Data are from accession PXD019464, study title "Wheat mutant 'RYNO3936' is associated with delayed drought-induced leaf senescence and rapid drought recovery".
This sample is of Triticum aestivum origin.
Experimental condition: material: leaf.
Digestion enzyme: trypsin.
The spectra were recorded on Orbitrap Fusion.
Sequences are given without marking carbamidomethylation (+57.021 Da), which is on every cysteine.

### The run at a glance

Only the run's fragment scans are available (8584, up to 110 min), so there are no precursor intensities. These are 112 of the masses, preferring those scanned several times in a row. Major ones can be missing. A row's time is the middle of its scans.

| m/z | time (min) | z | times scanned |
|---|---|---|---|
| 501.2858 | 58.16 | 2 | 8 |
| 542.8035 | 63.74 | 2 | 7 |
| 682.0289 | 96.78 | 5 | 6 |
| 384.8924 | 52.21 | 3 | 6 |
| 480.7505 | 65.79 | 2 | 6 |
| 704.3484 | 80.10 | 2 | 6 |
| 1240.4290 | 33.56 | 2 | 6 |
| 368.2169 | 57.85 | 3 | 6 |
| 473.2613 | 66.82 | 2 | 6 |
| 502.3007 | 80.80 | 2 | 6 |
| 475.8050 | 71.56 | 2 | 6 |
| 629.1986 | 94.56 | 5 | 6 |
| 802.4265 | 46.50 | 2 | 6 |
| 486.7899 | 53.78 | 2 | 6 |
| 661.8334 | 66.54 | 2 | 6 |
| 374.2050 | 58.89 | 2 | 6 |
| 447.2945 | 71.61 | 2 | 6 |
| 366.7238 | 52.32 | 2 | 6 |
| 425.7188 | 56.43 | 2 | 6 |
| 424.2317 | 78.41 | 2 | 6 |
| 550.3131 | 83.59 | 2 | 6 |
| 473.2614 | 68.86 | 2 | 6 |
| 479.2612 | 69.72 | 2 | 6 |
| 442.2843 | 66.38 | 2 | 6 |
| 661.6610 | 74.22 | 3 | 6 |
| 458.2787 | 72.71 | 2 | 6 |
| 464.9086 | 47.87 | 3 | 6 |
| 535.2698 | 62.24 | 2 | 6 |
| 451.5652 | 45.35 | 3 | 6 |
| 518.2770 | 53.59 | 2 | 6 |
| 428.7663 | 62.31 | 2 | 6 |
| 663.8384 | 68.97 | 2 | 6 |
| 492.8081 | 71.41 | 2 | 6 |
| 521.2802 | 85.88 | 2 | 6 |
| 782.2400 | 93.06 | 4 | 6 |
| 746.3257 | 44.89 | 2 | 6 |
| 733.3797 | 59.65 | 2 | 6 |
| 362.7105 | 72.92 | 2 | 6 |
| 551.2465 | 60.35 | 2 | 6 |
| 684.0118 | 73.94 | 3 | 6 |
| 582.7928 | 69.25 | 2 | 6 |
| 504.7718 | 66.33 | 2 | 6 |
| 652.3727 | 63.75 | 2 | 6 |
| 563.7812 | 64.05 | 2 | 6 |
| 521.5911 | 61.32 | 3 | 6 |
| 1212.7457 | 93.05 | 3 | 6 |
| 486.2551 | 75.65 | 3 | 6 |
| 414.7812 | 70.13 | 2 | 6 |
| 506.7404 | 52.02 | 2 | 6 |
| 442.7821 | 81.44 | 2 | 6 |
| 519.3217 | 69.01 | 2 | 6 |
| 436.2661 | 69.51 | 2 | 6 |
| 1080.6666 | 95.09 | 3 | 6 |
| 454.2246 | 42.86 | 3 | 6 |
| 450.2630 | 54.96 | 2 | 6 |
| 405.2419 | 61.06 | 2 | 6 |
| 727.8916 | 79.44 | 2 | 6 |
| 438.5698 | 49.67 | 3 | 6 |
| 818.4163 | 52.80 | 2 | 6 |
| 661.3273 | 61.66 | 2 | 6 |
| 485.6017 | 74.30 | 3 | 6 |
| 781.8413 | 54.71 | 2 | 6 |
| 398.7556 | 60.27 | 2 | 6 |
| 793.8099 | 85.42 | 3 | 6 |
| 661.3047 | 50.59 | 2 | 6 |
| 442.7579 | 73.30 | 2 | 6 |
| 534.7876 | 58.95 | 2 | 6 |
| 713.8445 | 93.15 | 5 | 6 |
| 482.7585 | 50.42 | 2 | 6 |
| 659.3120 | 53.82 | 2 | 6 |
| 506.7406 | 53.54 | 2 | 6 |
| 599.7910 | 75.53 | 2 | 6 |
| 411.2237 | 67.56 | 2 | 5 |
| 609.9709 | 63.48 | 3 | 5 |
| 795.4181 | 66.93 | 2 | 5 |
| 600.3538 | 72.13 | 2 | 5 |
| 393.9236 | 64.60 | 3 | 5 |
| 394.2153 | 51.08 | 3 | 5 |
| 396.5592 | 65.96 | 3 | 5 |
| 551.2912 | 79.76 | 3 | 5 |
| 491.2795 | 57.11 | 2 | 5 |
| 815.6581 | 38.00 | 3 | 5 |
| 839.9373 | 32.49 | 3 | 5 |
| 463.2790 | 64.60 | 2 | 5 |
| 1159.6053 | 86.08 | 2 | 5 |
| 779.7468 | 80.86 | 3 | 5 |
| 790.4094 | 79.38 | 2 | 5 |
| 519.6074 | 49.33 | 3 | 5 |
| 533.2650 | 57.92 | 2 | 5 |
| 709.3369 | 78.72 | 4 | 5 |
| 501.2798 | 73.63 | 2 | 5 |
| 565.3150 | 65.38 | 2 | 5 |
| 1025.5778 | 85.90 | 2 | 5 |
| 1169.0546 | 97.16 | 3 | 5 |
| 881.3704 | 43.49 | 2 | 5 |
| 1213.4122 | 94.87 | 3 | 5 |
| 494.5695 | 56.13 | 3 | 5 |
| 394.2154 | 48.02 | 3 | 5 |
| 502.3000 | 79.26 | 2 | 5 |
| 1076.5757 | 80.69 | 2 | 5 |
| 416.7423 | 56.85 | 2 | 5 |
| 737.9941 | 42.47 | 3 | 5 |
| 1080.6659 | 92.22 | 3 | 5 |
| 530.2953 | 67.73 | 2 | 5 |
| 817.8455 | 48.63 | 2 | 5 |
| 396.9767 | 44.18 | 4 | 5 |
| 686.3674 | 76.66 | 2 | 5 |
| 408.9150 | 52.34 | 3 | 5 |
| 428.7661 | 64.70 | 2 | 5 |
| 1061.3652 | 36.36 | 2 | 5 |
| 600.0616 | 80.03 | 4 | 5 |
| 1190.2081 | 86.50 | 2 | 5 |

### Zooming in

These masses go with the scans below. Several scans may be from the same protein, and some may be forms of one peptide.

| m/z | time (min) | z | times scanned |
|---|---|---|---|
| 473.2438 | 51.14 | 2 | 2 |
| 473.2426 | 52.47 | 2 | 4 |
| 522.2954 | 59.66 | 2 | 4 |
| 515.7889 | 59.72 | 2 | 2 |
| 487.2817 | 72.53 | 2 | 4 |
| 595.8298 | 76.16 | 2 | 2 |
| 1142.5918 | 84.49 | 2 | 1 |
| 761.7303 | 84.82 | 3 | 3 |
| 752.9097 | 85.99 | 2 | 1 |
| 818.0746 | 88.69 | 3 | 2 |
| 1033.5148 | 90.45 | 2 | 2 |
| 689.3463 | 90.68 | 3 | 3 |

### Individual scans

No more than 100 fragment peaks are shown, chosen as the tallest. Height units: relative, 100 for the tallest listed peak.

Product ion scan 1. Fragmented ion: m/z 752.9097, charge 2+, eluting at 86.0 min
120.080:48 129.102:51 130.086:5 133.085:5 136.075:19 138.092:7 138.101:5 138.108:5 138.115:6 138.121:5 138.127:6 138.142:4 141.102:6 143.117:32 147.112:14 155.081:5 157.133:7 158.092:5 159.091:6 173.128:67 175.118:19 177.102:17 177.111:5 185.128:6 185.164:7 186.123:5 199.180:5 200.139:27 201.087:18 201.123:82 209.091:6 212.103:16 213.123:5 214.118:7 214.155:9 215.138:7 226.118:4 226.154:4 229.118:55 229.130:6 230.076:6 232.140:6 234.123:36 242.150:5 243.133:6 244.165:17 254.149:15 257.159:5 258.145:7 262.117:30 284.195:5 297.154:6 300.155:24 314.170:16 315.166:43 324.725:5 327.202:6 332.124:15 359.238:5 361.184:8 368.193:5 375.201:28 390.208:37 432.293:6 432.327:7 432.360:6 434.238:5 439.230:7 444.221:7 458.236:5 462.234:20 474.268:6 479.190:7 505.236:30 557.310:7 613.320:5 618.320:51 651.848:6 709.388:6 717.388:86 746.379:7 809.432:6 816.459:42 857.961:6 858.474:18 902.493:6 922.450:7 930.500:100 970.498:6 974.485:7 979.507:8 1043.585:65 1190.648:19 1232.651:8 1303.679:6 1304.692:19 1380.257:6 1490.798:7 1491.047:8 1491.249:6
Annotation: {"imm. F": 120.080, "y1-NH3": 158.092, "a2": 173.128, "y1": 175.118, "int(VN-CO)": 186.123, "b2": 201.123, "int(VN)": 214.118, "int(ID)": 229.118, "int(DN)": 230.076, "int(NF-CO)": 234.123, "int(NF)": 262.117, "b3-H2O": 297.154, "b3": 315.166, "int(LNV)": 327.202, "int(VNF)": 361.184, "int(NFL)": 375.201, "y3": 390.208, "a4": 434.238, "b4-H2O": 444.221, "b4": 462.234, "int(VNFL)": 474.268, "y4": 505.236, "b5-H2O": 557.310, "y5": 618.320, "y6": 717.388, "y7": 816.459, "y8": 930.500, "y9": 1043.585, "y10": 1190.648, "y11": 1304.692}
Candidate: TVNFLNVVIDNTR
Posterior probability: 0.99
From: ATP synthase delta chain, chloroplastic (LOC123145464, A0A3B6QKZ9)

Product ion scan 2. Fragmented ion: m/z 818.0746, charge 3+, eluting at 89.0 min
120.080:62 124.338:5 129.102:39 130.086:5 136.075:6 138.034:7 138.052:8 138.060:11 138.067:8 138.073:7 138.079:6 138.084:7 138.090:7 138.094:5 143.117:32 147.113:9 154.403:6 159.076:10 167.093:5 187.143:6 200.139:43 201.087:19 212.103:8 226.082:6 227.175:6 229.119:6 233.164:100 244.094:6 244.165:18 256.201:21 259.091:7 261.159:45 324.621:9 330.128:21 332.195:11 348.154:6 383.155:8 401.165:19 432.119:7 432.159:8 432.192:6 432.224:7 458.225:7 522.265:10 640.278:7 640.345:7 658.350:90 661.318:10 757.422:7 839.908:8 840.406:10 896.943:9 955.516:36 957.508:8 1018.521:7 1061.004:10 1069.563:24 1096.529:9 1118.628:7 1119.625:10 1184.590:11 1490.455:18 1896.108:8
Annotation: {"imm. F": 120.080, "y1-H2O": 129.102, "y1-NH3": 130.086, "y1": 147.113, "int(AE)": 201.087, "int(NP)": 212.103, "a2": 233.164, "int(EE)": 259.091, "b2": 261.159, "int(AEE)": 330.128, "b3": 332.195, "int(FAE)": 348.154, "int(AEEA)": 401.165, "y5-H2O": 640.345, "y5": 658.350, "b6": 661.318, "y6": 757.422, "y14++": 839.908, "y14++ isotope": 840.406, "y8": 955.516, "y18++": 1061.004, "y9": 1069.563, "y19++": 1096.529, "y10": 1184.590}
Candidate: IFAEEAIAEFFDNPTVPREEK
Posterior probability: 0.99
From: ATP synthase delta chain, chloroplastic (LOC123145464, A0A3B6QKZ9)

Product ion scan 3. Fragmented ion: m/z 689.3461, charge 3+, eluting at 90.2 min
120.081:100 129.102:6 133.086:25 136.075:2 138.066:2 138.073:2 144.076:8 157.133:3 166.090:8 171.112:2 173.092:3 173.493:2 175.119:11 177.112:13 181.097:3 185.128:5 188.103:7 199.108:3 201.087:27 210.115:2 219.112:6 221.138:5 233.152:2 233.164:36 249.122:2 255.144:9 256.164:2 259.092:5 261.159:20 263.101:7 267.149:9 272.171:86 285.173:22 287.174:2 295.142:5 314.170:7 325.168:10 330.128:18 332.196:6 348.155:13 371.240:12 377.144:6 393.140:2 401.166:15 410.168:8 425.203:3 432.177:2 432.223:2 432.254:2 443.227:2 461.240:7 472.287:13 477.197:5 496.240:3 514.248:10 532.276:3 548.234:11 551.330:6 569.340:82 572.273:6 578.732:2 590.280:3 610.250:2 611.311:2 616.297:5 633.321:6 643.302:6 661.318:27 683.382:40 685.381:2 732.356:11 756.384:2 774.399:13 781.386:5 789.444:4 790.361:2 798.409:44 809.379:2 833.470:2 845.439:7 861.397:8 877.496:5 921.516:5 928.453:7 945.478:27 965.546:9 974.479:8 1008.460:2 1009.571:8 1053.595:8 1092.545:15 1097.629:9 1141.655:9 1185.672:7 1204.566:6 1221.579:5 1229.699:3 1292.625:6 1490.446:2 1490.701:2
Relative to scan 2, the neutral mass is about 386.19 Da lighter. The peaks in common include scan 2's b2, b3 and b6. Moved by the same mass: scan 2's y5 to 272.171 (y2 here), y6 to 371.240 (y3 here), y8 to 569.340 (y5 here), y9 to 683.382 (y6 here), y10 to 798.409 (y7 here).
Annotation: {"imm. F": 120.081, "int(AI-CO)": 157.133, "int(PT-CO)": 171.112, "int(AE-CO)": 173.092, "y1": 175.119, "int(PT-H2O)": 181.097, "int(AI)": 185.128, "int(PT)": 199.108, "int(AE)": 201.087, "int(FA)": 219.112, "a2": 233.164, "y2-NH3": 255.144, "int(AIA)": 256.164, "int(EE)": 259.092, "b2": 261.159, "int(FD)": 263.101, "int(FF-CO)": 267.149, "y2": 272.171, "y5++": 285.173, "int(FF)": 295.142, "int(EAI)": 314.170, "int(AEE)": 330.128, "b3": 332.196, "int(FAE)": 348.155, "y3": 371.240, "int(FDN)": 377.144, "int(AEEA)": 401.166, "int(FFD)": 410.168, "b4-H2O": 443.227, "b4": 461.240, "y4": 472.287, "int(FAEE)": 477.197, "y5-H2O": 551.330, "y5": 569.340, "b5-H2O": 572.273, "b5": 590.280, "a6": 633.321, "b6-H2O": 643.302, "b6": 661.318, "y6": 683.382, "b7-H2O": 756.384, "b7": 774.399, "y7-NH3": 781.386, "y7": 798.409, "b8": 845.439, "y8-NH3": 928.453, "y8": 945.478, "b9": 974.479, "y9": 1092.545, "y10-NH3": 1204.566, "y10": 1221.579, "y11": 1292.625}
Candidate: IFAEEAIAEFFDNPTVPR
Posterior probability: 0.99
From: ATP synthase delta chain, chloroplastic (LOC123145464, A0A3B6QKZ9)

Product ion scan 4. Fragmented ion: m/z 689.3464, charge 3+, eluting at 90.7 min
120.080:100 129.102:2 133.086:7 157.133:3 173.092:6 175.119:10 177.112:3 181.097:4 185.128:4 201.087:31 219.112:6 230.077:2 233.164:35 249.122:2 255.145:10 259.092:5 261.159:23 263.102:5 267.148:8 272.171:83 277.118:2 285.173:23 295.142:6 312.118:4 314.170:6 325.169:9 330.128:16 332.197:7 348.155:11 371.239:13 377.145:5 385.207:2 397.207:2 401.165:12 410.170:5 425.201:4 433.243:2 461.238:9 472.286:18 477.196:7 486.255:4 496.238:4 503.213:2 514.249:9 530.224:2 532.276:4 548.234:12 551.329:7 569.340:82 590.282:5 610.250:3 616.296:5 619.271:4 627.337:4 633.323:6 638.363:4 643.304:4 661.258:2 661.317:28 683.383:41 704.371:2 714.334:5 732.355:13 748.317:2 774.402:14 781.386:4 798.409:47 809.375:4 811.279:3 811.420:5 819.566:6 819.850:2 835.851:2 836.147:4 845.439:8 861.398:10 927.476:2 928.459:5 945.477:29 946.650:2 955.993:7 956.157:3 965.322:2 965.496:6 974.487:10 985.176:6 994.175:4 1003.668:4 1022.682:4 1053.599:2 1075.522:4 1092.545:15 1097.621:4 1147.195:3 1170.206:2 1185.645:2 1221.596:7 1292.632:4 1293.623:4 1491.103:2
The same precursor as scan 3. Shared peaks include scan 3's y5, y5++, y6, y7, y8, y9, y10 and y11.
Annotation: {"imm. F": 120.080, "int(AI-CO)": 157.133, "int(AE-CO)": 173.092, "y1": 175.119, "int(AI)": 185.128, "int(AE)": 201.087, "int(FA)": 219.112, "int(DN)": 230.077, "a2": 233.164, "int(EF-CO)": 249.122, "y2-NH3": 255.145, "int(EE)": 259.092, "b2": 261.159, "int(FD)": 263.102, "int(FF-CO)": 267.148, "y2": 272.171, "int(EF)": 277.118, "y5++": 285.173, "int(FF)": 295.142, "int(AEE-H2O)": 312.118, "int(EAI)": 314.170, "int(AEE)": 330.128, "b3": 332.197, "int(FAE)": 348.155, "y3": 371.239, "int(FDN)": 377.145, "int(EAIA)": 385.207, "int(AEEA)": 401.165, "int(FFD)": 410.170, "a4": 433.243, "b4": 461.238, "y4": 472.286, "int(FAEE)": 477.196, "y5-H2O": 551.329, "y5": 569.340, "b5": 590.282, "a6": 633.323, "b6-H2O": 643.304, "b6": 661.317, "y6": 683.383, "b7": 774.402, "y7-NH3": 781.386, "y7": 798.409, "b8": 845.439, "y8-NH3": 928.459, "y8": 945.477, "b9": 974.487, "y9-NH3": 1075.522, "y9": 1092.545, "y10": 1221.596, "y11": 1292.632}
Candidate: IFAEEAIAEFFDNPTVPR
Posterior probability: 0.99
From: ATP synthase delta chain, chloroplastic (LOC123145464, A0A3B6QKZ9)

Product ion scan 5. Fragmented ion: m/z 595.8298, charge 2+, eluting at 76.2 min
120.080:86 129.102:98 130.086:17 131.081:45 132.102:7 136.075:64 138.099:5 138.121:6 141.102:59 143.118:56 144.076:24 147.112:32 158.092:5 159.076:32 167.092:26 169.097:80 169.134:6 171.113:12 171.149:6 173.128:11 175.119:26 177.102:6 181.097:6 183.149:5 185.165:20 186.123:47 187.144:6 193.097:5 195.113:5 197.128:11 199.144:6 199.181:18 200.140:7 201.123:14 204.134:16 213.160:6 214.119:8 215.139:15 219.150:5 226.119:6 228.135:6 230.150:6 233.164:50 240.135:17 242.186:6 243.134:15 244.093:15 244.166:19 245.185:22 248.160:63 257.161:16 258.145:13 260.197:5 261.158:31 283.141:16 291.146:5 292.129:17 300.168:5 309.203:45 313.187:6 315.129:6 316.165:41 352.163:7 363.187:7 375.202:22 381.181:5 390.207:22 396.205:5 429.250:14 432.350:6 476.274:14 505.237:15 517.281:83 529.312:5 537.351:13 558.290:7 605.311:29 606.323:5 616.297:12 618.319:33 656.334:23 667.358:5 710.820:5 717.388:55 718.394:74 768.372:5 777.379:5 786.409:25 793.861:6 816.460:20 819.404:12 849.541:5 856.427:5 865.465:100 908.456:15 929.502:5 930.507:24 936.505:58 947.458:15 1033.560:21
Against scan 1, the neutral mass is about 314.16 Da lighter. Shared peaks include that scan's y1, y3, y4, y5, y6, y7 and y8.
Annotation: {"imm. F": 120.080, "y1-NH3": 158.092, "y1": 175.119, "a2": 233.164, "b2": 261.158, "b3": 375.202, "y3": 390.207, "y4": 505.237, "y5": 618.319, "y6": 717.388, "y7": 816.460, "y8": 930.507}
Candidate: FLNVVIDNTR
Posterior probability: 0.95
From: ATP synthase delta chain, chloroplastic (LOC123145464, A0A3B6QKZ9)

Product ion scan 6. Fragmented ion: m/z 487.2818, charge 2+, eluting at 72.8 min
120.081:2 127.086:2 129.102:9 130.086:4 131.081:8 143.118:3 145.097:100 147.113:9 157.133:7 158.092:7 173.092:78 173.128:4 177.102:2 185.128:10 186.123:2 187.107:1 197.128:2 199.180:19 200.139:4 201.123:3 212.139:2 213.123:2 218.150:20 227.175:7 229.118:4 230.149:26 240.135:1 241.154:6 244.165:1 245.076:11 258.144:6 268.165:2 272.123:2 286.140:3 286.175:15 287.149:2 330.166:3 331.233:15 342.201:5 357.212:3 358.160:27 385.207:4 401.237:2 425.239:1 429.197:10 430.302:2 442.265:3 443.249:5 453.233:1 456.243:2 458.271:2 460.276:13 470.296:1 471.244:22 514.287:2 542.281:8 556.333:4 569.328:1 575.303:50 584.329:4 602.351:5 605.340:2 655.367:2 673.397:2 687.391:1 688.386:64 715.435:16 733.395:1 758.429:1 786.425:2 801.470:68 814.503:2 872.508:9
Annotation: {"y1-H2O": 129.102, "y1-NH3": 130.086, "a2": 145.097, "y1": 147.113, "int(AL-CO)": 157.133, "b2": 173.092, "int(AL)": 185.128, "int(LI-CO)": 199.180, "y2-H2O": 200.139, "y2-NH3": 201.123, "y2": 218.150, "int(LI)": 227.175, "int(ID)": 229.118, "int(DE)": 245.076, "b3-H2O": 268.165, "b3": 286.175, "y3": 331.233, "int(LID)": 342.201, "int(IDE)": 358.160, "y7++": 401.237, "int(DEIA)": 429.197, "y4-H2O": 442.265, "y4-NH3": 443.249, "y4": 460.276, "int(LIDE)": 471.244, "b5": 514.287, "y5": 575.303, "y6": 688.386, "y7": 801.470, "y8": 872.508}
Candidate: TALIDEIAK
Posterior probability: 0.99
From: ATP synthase delta chain, chloroplastic (LOC123145464, A0A3B6QKZ9)

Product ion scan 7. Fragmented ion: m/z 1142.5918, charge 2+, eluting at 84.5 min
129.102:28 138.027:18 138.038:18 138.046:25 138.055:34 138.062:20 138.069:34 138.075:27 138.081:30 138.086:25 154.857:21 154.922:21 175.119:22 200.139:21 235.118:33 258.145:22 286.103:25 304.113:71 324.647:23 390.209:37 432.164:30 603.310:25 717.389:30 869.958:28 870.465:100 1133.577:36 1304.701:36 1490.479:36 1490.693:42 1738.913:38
Annotation: {"y1": 175.119, "b3-H2O": 286.103, "b3": 304.113, "y3": 390.209, "y6": 717.389, "y15++": 869.958, "y15++ isotope": 870.465, "p-NH3++": 1133.577, "y11": 1304.701, "y15": 1738.913}
Candidate: SSELQPHTVNFLNVVIDNTR with an M+1 precursor
Posterior probability: 0.90
From: ATP synthase delta chain, chloroplastic (LOC123145464, A0A3B6QKZ9)

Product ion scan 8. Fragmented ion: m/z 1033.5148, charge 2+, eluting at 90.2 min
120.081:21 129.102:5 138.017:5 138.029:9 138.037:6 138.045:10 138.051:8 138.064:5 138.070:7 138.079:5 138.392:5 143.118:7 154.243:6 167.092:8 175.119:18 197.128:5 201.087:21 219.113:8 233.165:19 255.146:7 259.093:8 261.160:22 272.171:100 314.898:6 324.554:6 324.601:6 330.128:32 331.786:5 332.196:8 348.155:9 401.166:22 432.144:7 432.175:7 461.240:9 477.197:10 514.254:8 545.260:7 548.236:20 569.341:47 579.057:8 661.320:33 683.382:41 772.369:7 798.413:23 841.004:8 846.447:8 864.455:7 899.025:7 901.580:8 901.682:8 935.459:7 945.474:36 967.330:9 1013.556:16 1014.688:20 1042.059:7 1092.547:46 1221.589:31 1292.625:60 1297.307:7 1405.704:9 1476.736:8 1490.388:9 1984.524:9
Same neutral mass as scan 3, in a different charge state and at about the same time. Shared peaks include that scan's y2, y5, y6, y7, y8, y9, y10 and y11.
Annotation: {"imm. F": 120.081, "y1": 175.119, "int(VP)": 197.128, "int(AE)": 201.087, "int(FA)": 219.113, "a2": 233.165, "y2-NH3": 255.146, "int(EE)": 259.093, "b2": 261.160, "y2": 272.171, "int(AEE)": 330.128, "b3": 332.196, "int(FAE)": 348.155, "int(AEEA)": 401.166, "b4": 461.240, "int(FAEE)": 477.197, "y5": 569.341, "b6": 661.320, "y6": 683.382, "y7": 798.413, "y8": 945.474, "y9": 1092.547, "y10": 1221.589, "y11": 1292.625, "y12": 1405.704, "y13": 1476.736}
Candidate: IFAEEAIAEFFDNPTVPR
Posterior probability: 0.99
From: ATP synthase delta chain, chloroplastic (LOC123145464, A0A3B6QKZ9)

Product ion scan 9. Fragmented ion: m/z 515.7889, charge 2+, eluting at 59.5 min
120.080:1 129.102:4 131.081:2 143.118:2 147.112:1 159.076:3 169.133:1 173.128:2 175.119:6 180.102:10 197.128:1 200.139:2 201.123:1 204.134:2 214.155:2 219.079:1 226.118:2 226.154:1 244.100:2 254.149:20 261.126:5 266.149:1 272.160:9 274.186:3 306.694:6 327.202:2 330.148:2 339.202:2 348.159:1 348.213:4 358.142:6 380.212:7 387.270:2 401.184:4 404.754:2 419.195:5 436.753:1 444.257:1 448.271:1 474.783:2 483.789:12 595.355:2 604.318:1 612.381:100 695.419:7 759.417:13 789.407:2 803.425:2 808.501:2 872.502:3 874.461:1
Annotation: {"a2": 131.081, "b2": 159.076, "int(SL-CO)": 173.128, "y1": 175.119, "int(SL)": 201.123, "int(PQ)": 226.118, "b3-H2O": 254.149, "int(LM[+15.9949])": 261.126, "b3": 272.160, "y2": 274.186, "y5++": 306.694, "int(SLM[+15.9949]-H2O)": 330.148, "int(PQI)": 339.202, "int(SLM[+15.9949])": 348.159, "y6-CH4SO++": 348.213, "y6++": 380.212, "y3": 387.270, "b4-H2O": 401.184, "y7-CH4SO++": 404.754, "b4": 419.195, "y7++": 436.753, "p-CH4SO++": 483.789, "y5-NH3": 595.355, "y5": 612.381, "y6-CH4SO": 695.419, "y6": 759.417, "y7-CH4SO": 808.501, "y7": 872.502}
Candidate: ASLM[+15.9949]PQIVR
Posterior probability: 0.99
From: a variant or close relative of ATP synthase delta chain, chloroplastic (LOC123145464, A0A3B6QKZ9)

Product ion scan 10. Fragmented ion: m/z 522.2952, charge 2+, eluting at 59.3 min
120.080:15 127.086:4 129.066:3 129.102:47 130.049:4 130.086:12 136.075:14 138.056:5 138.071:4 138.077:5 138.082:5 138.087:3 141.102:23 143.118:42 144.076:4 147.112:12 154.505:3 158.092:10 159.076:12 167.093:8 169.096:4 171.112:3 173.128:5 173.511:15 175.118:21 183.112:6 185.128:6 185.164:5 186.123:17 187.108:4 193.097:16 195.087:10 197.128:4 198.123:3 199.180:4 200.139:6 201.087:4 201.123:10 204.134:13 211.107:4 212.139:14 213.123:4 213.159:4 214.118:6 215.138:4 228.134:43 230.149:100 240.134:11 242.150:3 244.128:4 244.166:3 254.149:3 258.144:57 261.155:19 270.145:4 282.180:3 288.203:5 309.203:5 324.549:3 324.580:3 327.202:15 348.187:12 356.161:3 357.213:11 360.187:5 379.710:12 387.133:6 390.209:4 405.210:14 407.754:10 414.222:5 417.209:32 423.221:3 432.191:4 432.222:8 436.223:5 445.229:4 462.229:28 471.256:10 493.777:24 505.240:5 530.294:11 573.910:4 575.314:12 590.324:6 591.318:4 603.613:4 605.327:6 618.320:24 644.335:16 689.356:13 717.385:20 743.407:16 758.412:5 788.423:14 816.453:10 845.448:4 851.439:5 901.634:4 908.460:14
Compared with scan 5, this peptide measures about 147.07 Da lighter. The peaks in common include that scan's y1, y3, y4, y5, y6 and y7. Moved by the same mass: that scan's b3 to 228.134 (b2 here).
Annotation: {"y1-NH3": 158.092, "y1": 175.118, "a2": 200.139, "b2-NH3": 211.107, "b2": 228.134, "b3": 327.202, "y3": 390.209, "y4": 505.240, "y5": 618.320, "y6": 717.385, "y7": 816.453}
Candidate: LNVVIDNTR
Posterior probability: 0.90
From: ATP synthase delta chain, chloroplastic (LOC123145464, A0A3B6QKZ9)

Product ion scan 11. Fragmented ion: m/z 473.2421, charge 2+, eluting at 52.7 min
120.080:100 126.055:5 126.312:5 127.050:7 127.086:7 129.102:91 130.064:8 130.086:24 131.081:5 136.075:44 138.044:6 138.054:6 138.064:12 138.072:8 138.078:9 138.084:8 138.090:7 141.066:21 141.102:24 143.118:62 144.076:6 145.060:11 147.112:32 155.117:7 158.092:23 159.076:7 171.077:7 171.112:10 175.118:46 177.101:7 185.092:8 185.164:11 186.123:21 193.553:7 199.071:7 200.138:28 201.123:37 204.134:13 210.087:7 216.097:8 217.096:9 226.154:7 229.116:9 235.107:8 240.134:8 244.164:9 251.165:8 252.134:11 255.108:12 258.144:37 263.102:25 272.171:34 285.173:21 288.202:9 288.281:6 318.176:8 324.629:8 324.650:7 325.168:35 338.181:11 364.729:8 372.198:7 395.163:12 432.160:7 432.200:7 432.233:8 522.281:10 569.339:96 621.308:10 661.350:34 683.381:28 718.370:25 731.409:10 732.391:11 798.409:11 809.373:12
Compared with scan 8, the neutral mass is about 1120.55 Da lighter. The peaks in common include that scan's y1, y2, y5, y6 and y7.
Annotation: {"imm. F": 120.080, "y1-NH3": 158.092, "y1": 175.118, "a2": 235.107, "b2": 263.102, "y2": 272.171, "y5++": 285.173, "y5": 569.339, "y6": 683.381, "y7": 798.409}
Candidate: FDNPTVPR
Posterior probability: 0.98
From: ATP synthase delta chain, chloroplastic (LOC123145464, A0A3B6QKZ9)

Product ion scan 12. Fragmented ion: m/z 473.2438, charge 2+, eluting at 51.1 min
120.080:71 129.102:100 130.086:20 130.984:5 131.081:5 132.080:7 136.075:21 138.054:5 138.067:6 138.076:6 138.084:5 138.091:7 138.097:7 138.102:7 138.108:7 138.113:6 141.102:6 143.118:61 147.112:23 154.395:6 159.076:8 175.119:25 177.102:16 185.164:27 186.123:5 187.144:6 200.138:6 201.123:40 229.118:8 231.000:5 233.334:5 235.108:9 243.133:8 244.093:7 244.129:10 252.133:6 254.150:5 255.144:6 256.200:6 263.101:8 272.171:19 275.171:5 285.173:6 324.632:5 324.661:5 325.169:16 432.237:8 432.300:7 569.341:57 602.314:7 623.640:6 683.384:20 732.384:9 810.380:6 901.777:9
Same precursor as scan 11, but 2 min earlier. The peaks in common include scan 11's b2, y1, y2, y5, y5++ and y6.
Annotation: {"imm. F": 120.080, "y1": 175.119, "a2": 235.108, "y2-NH3": 255.144, "b2": 263.101, "y2": 272.171, "y5++": 285.173, "y5": 569.341, "y6": 683.384}
Candidate: FDNPTVPR
Posterior probability: 0.95
From: ATP synthase delta chain, chloroplastic (LOC123145464, A0A3B6QKZ9)

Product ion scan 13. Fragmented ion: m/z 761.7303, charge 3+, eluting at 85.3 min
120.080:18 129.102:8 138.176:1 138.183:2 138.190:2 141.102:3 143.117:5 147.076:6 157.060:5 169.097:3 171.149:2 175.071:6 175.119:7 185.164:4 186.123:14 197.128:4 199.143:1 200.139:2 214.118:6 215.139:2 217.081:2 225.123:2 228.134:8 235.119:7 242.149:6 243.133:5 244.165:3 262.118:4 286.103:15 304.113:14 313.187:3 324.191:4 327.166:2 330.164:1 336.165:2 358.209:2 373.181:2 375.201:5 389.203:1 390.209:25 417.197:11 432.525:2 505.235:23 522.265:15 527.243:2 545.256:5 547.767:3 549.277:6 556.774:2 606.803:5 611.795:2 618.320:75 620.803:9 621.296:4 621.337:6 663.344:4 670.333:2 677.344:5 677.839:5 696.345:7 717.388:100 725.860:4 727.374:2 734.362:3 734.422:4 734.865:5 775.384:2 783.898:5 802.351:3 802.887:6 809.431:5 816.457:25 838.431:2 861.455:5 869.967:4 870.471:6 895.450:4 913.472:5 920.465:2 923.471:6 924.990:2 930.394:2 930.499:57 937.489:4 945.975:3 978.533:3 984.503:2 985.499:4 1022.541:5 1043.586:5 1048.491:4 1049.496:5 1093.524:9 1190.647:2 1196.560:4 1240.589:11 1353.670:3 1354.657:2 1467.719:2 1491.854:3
Relative to scan 1, this peptide measures about 778.36 Da heavier. Recurring here: scan 1's y3, y4, y5, y6, y7, y8, y9 and y10. Shifted by that mass: that scan's b3 to 1093.524 (b10 here), b4 to 1240.589 (b11 here).
Annotation: {"imm. F": 120.080, "a2": 147.076, "b2-H2O": 157.060, "int(VV-CO)": 171.149, "b2": 175.071, "y1": 175.119, "int(VN-CO)": 186.123, "int(VV)": 199.143, "int(LN-CO)": 200.139, "int(VN)": 214.118, "int(EL-CO)": 215.139, "int(SE)": 217.081, "int(EL-H2O)": 225.123, "int(LN)": 228.134, "int(PH)": 235.119, "int(LQ)": 242.149, "int(EL)": 243.133, "int(NF)": 262.118, "b3-H2O": 286.103, "b3": 304.113, "int(NVV)": 313.187, "int(SEL)": 330.164, "int(PHT)": 336.165, "y3-NH3": 373.181, "int(NFL)": 375.201, "a4": 389.203, "y3": 390.209, "b4": 417.197, "y4": 505.235, "b5-H2O": 527.243, "b5": 545.256, "int(PHTVN)": 549.277, "b11-H2O++": 611.795, "y5": 618.320, "b11++": 620.803, "b12++": 677.344, "int(PHTVNF)": 696.345, "y6": 717.388, "b13++": 734.362, "b13++ isotope": 734.865, "b14-NH3++": 775.384, "b14++": 783.898, "y7": 816.457, "y15-NH3++": 861.455, "y15++": 869.967, "y15++ isotope": 870.471, "y8-NH3": 913.472, "y16-H2O++": 924.990, "y8": 930.499, "y9": 1043.586, "b10": 1093.524, "y10": 1190.647, "b11": 1240.589, "b12": 1353.670, "b13": 1467.719}
Candidate: SSELQPHTVNFLNVVIDNTR
Posterior probability: 0.99
From: ATP synthase delta chain, chloroplastic (LOC123145464, A0A3B6QKZ9)

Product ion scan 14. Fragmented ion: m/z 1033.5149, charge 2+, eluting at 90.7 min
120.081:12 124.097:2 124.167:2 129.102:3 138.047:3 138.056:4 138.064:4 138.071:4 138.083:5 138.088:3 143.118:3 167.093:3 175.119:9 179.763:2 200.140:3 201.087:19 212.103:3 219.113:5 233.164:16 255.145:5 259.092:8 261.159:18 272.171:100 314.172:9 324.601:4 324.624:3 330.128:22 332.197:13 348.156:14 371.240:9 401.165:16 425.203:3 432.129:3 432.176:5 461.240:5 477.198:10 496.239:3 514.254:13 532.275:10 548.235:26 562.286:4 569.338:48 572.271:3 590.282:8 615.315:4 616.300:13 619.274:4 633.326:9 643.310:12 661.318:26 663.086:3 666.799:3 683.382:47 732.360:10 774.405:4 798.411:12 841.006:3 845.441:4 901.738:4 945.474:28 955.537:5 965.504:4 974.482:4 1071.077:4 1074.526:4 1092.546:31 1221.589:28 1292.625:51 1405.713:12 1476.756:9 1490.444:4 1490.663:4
The same precursor as scan 8. The peaks in common include scan 8's y6, y7, y8, y9, y10, y11, y12 and y13.
Annotation: {"imm. F": 120.081, "y1": 175.119, "int(AE)": 201.087, "int(NP)": 212.103, "int(FA)": 219.113, "a2": 233.164, "y2-NH3": 255.145, "int(EE)": 259.092, "b2": 261.159, "y2": 272.171, "int(EAI)": 314.172, "int(AEE)": 330.128, "b3": 332.197, "int(FAE)": 348.156, "y3": 371.240, "int(AEEA)": 401.165, "b4": 461.240, "int(FAEE)": 477.198, "a5": 562.286, "y5": 569.338, "b5-H2O": 572.271, "b5": 590.282, "a6": 633.326, "b6-H2O": 643.310, "b6": 661.318, "y6": 683.382, "b7": 774.405, "y7": 798.411, "b8": 845.441, "y8": 945.474, "b9": 974.482, "y9-H2O": 1074.526, "y9": 1092.546, "y10": 1221.589, "y11": 1292.625, "y12": 1405.713, "y13": 1476.756}
Candidate: IFAEEAIAEFFDNPTVPR
Posterior probability: 0.99
From: ATP synthase delta chain, chloroplastic (LOC123145464, A0A3B6QKZ9)

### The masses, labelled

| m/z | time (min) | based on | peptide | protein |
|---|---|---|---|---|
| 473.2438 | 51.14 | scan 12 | FDNPTVPR | ATP synthase delta chain, chloroplastic (A0A3B6QKZ9) |
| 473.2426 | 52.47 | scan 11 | FDNPTVPR | ATP synthase delta chain, chloroplastic (A0A3B6QKZ9) |
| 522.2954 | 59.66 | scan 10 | LNVVIDNTR | ATP synthase delta chain, chloroplastic (A0A3B6QKZ9) |
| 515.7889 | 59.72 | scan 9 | ASLM[+15.9949]PQIVR | a variant or close relative of ATP synthase delta chain, chloroplastic (A0A3B6QKZ9) |
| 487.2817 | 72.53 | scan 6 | TALIDEIAK | ATP synthase delta chain, chloroplastic (A0A3B6QKZ9) |
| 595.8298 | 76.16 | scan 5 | FLNVVIDNTR | ATP synthase delta chain, chloroplastic (A0A3B6QKZ9) |
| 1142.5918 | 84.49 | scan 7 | SSELQPHTVNFLNVVIDNTR with an M+1 precursor | ATP synthase delta chain, chloroplastic (A0A3B6QKZ9) |
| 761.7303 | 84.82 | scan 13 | SSELQPHTVNFLNVVIDNTR | ATP synthase delta chain, chloroplastic (A0A3B6QKZ9) |
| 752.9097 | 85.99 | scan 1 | TVNFLNVVIDNTR | ATP synthase delta chain, chloroplastic (A0A3B6QKZ9) |
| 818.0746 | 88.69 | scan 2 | IFAEEAIAEFFDNPTVPREEK | ATP synthase delta chain, chloroplastic (A0A3B6QKZ9) |
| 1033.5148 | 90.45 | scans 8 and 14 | IFAEEAIAEFFDNPTVPR | ATP synthase delta chain, chloroplastic (A0A3B6QKZ9) |
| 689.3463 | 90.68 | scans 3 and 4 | IFAEEAIAEFFDNPTVPR | ATP synthase delta chain, chloroplastic (A0A3B6QKZ9) |

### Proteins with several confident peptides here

- Scans 1, 2, 3, 4, 5, 6, 7, 8, 9, 10, 11, 12, 13 and 14: 9 peptides of ATP synthase delta chain, chloroplastic (LOC123145464, A0A3B6QKZ9) or of its close relatives.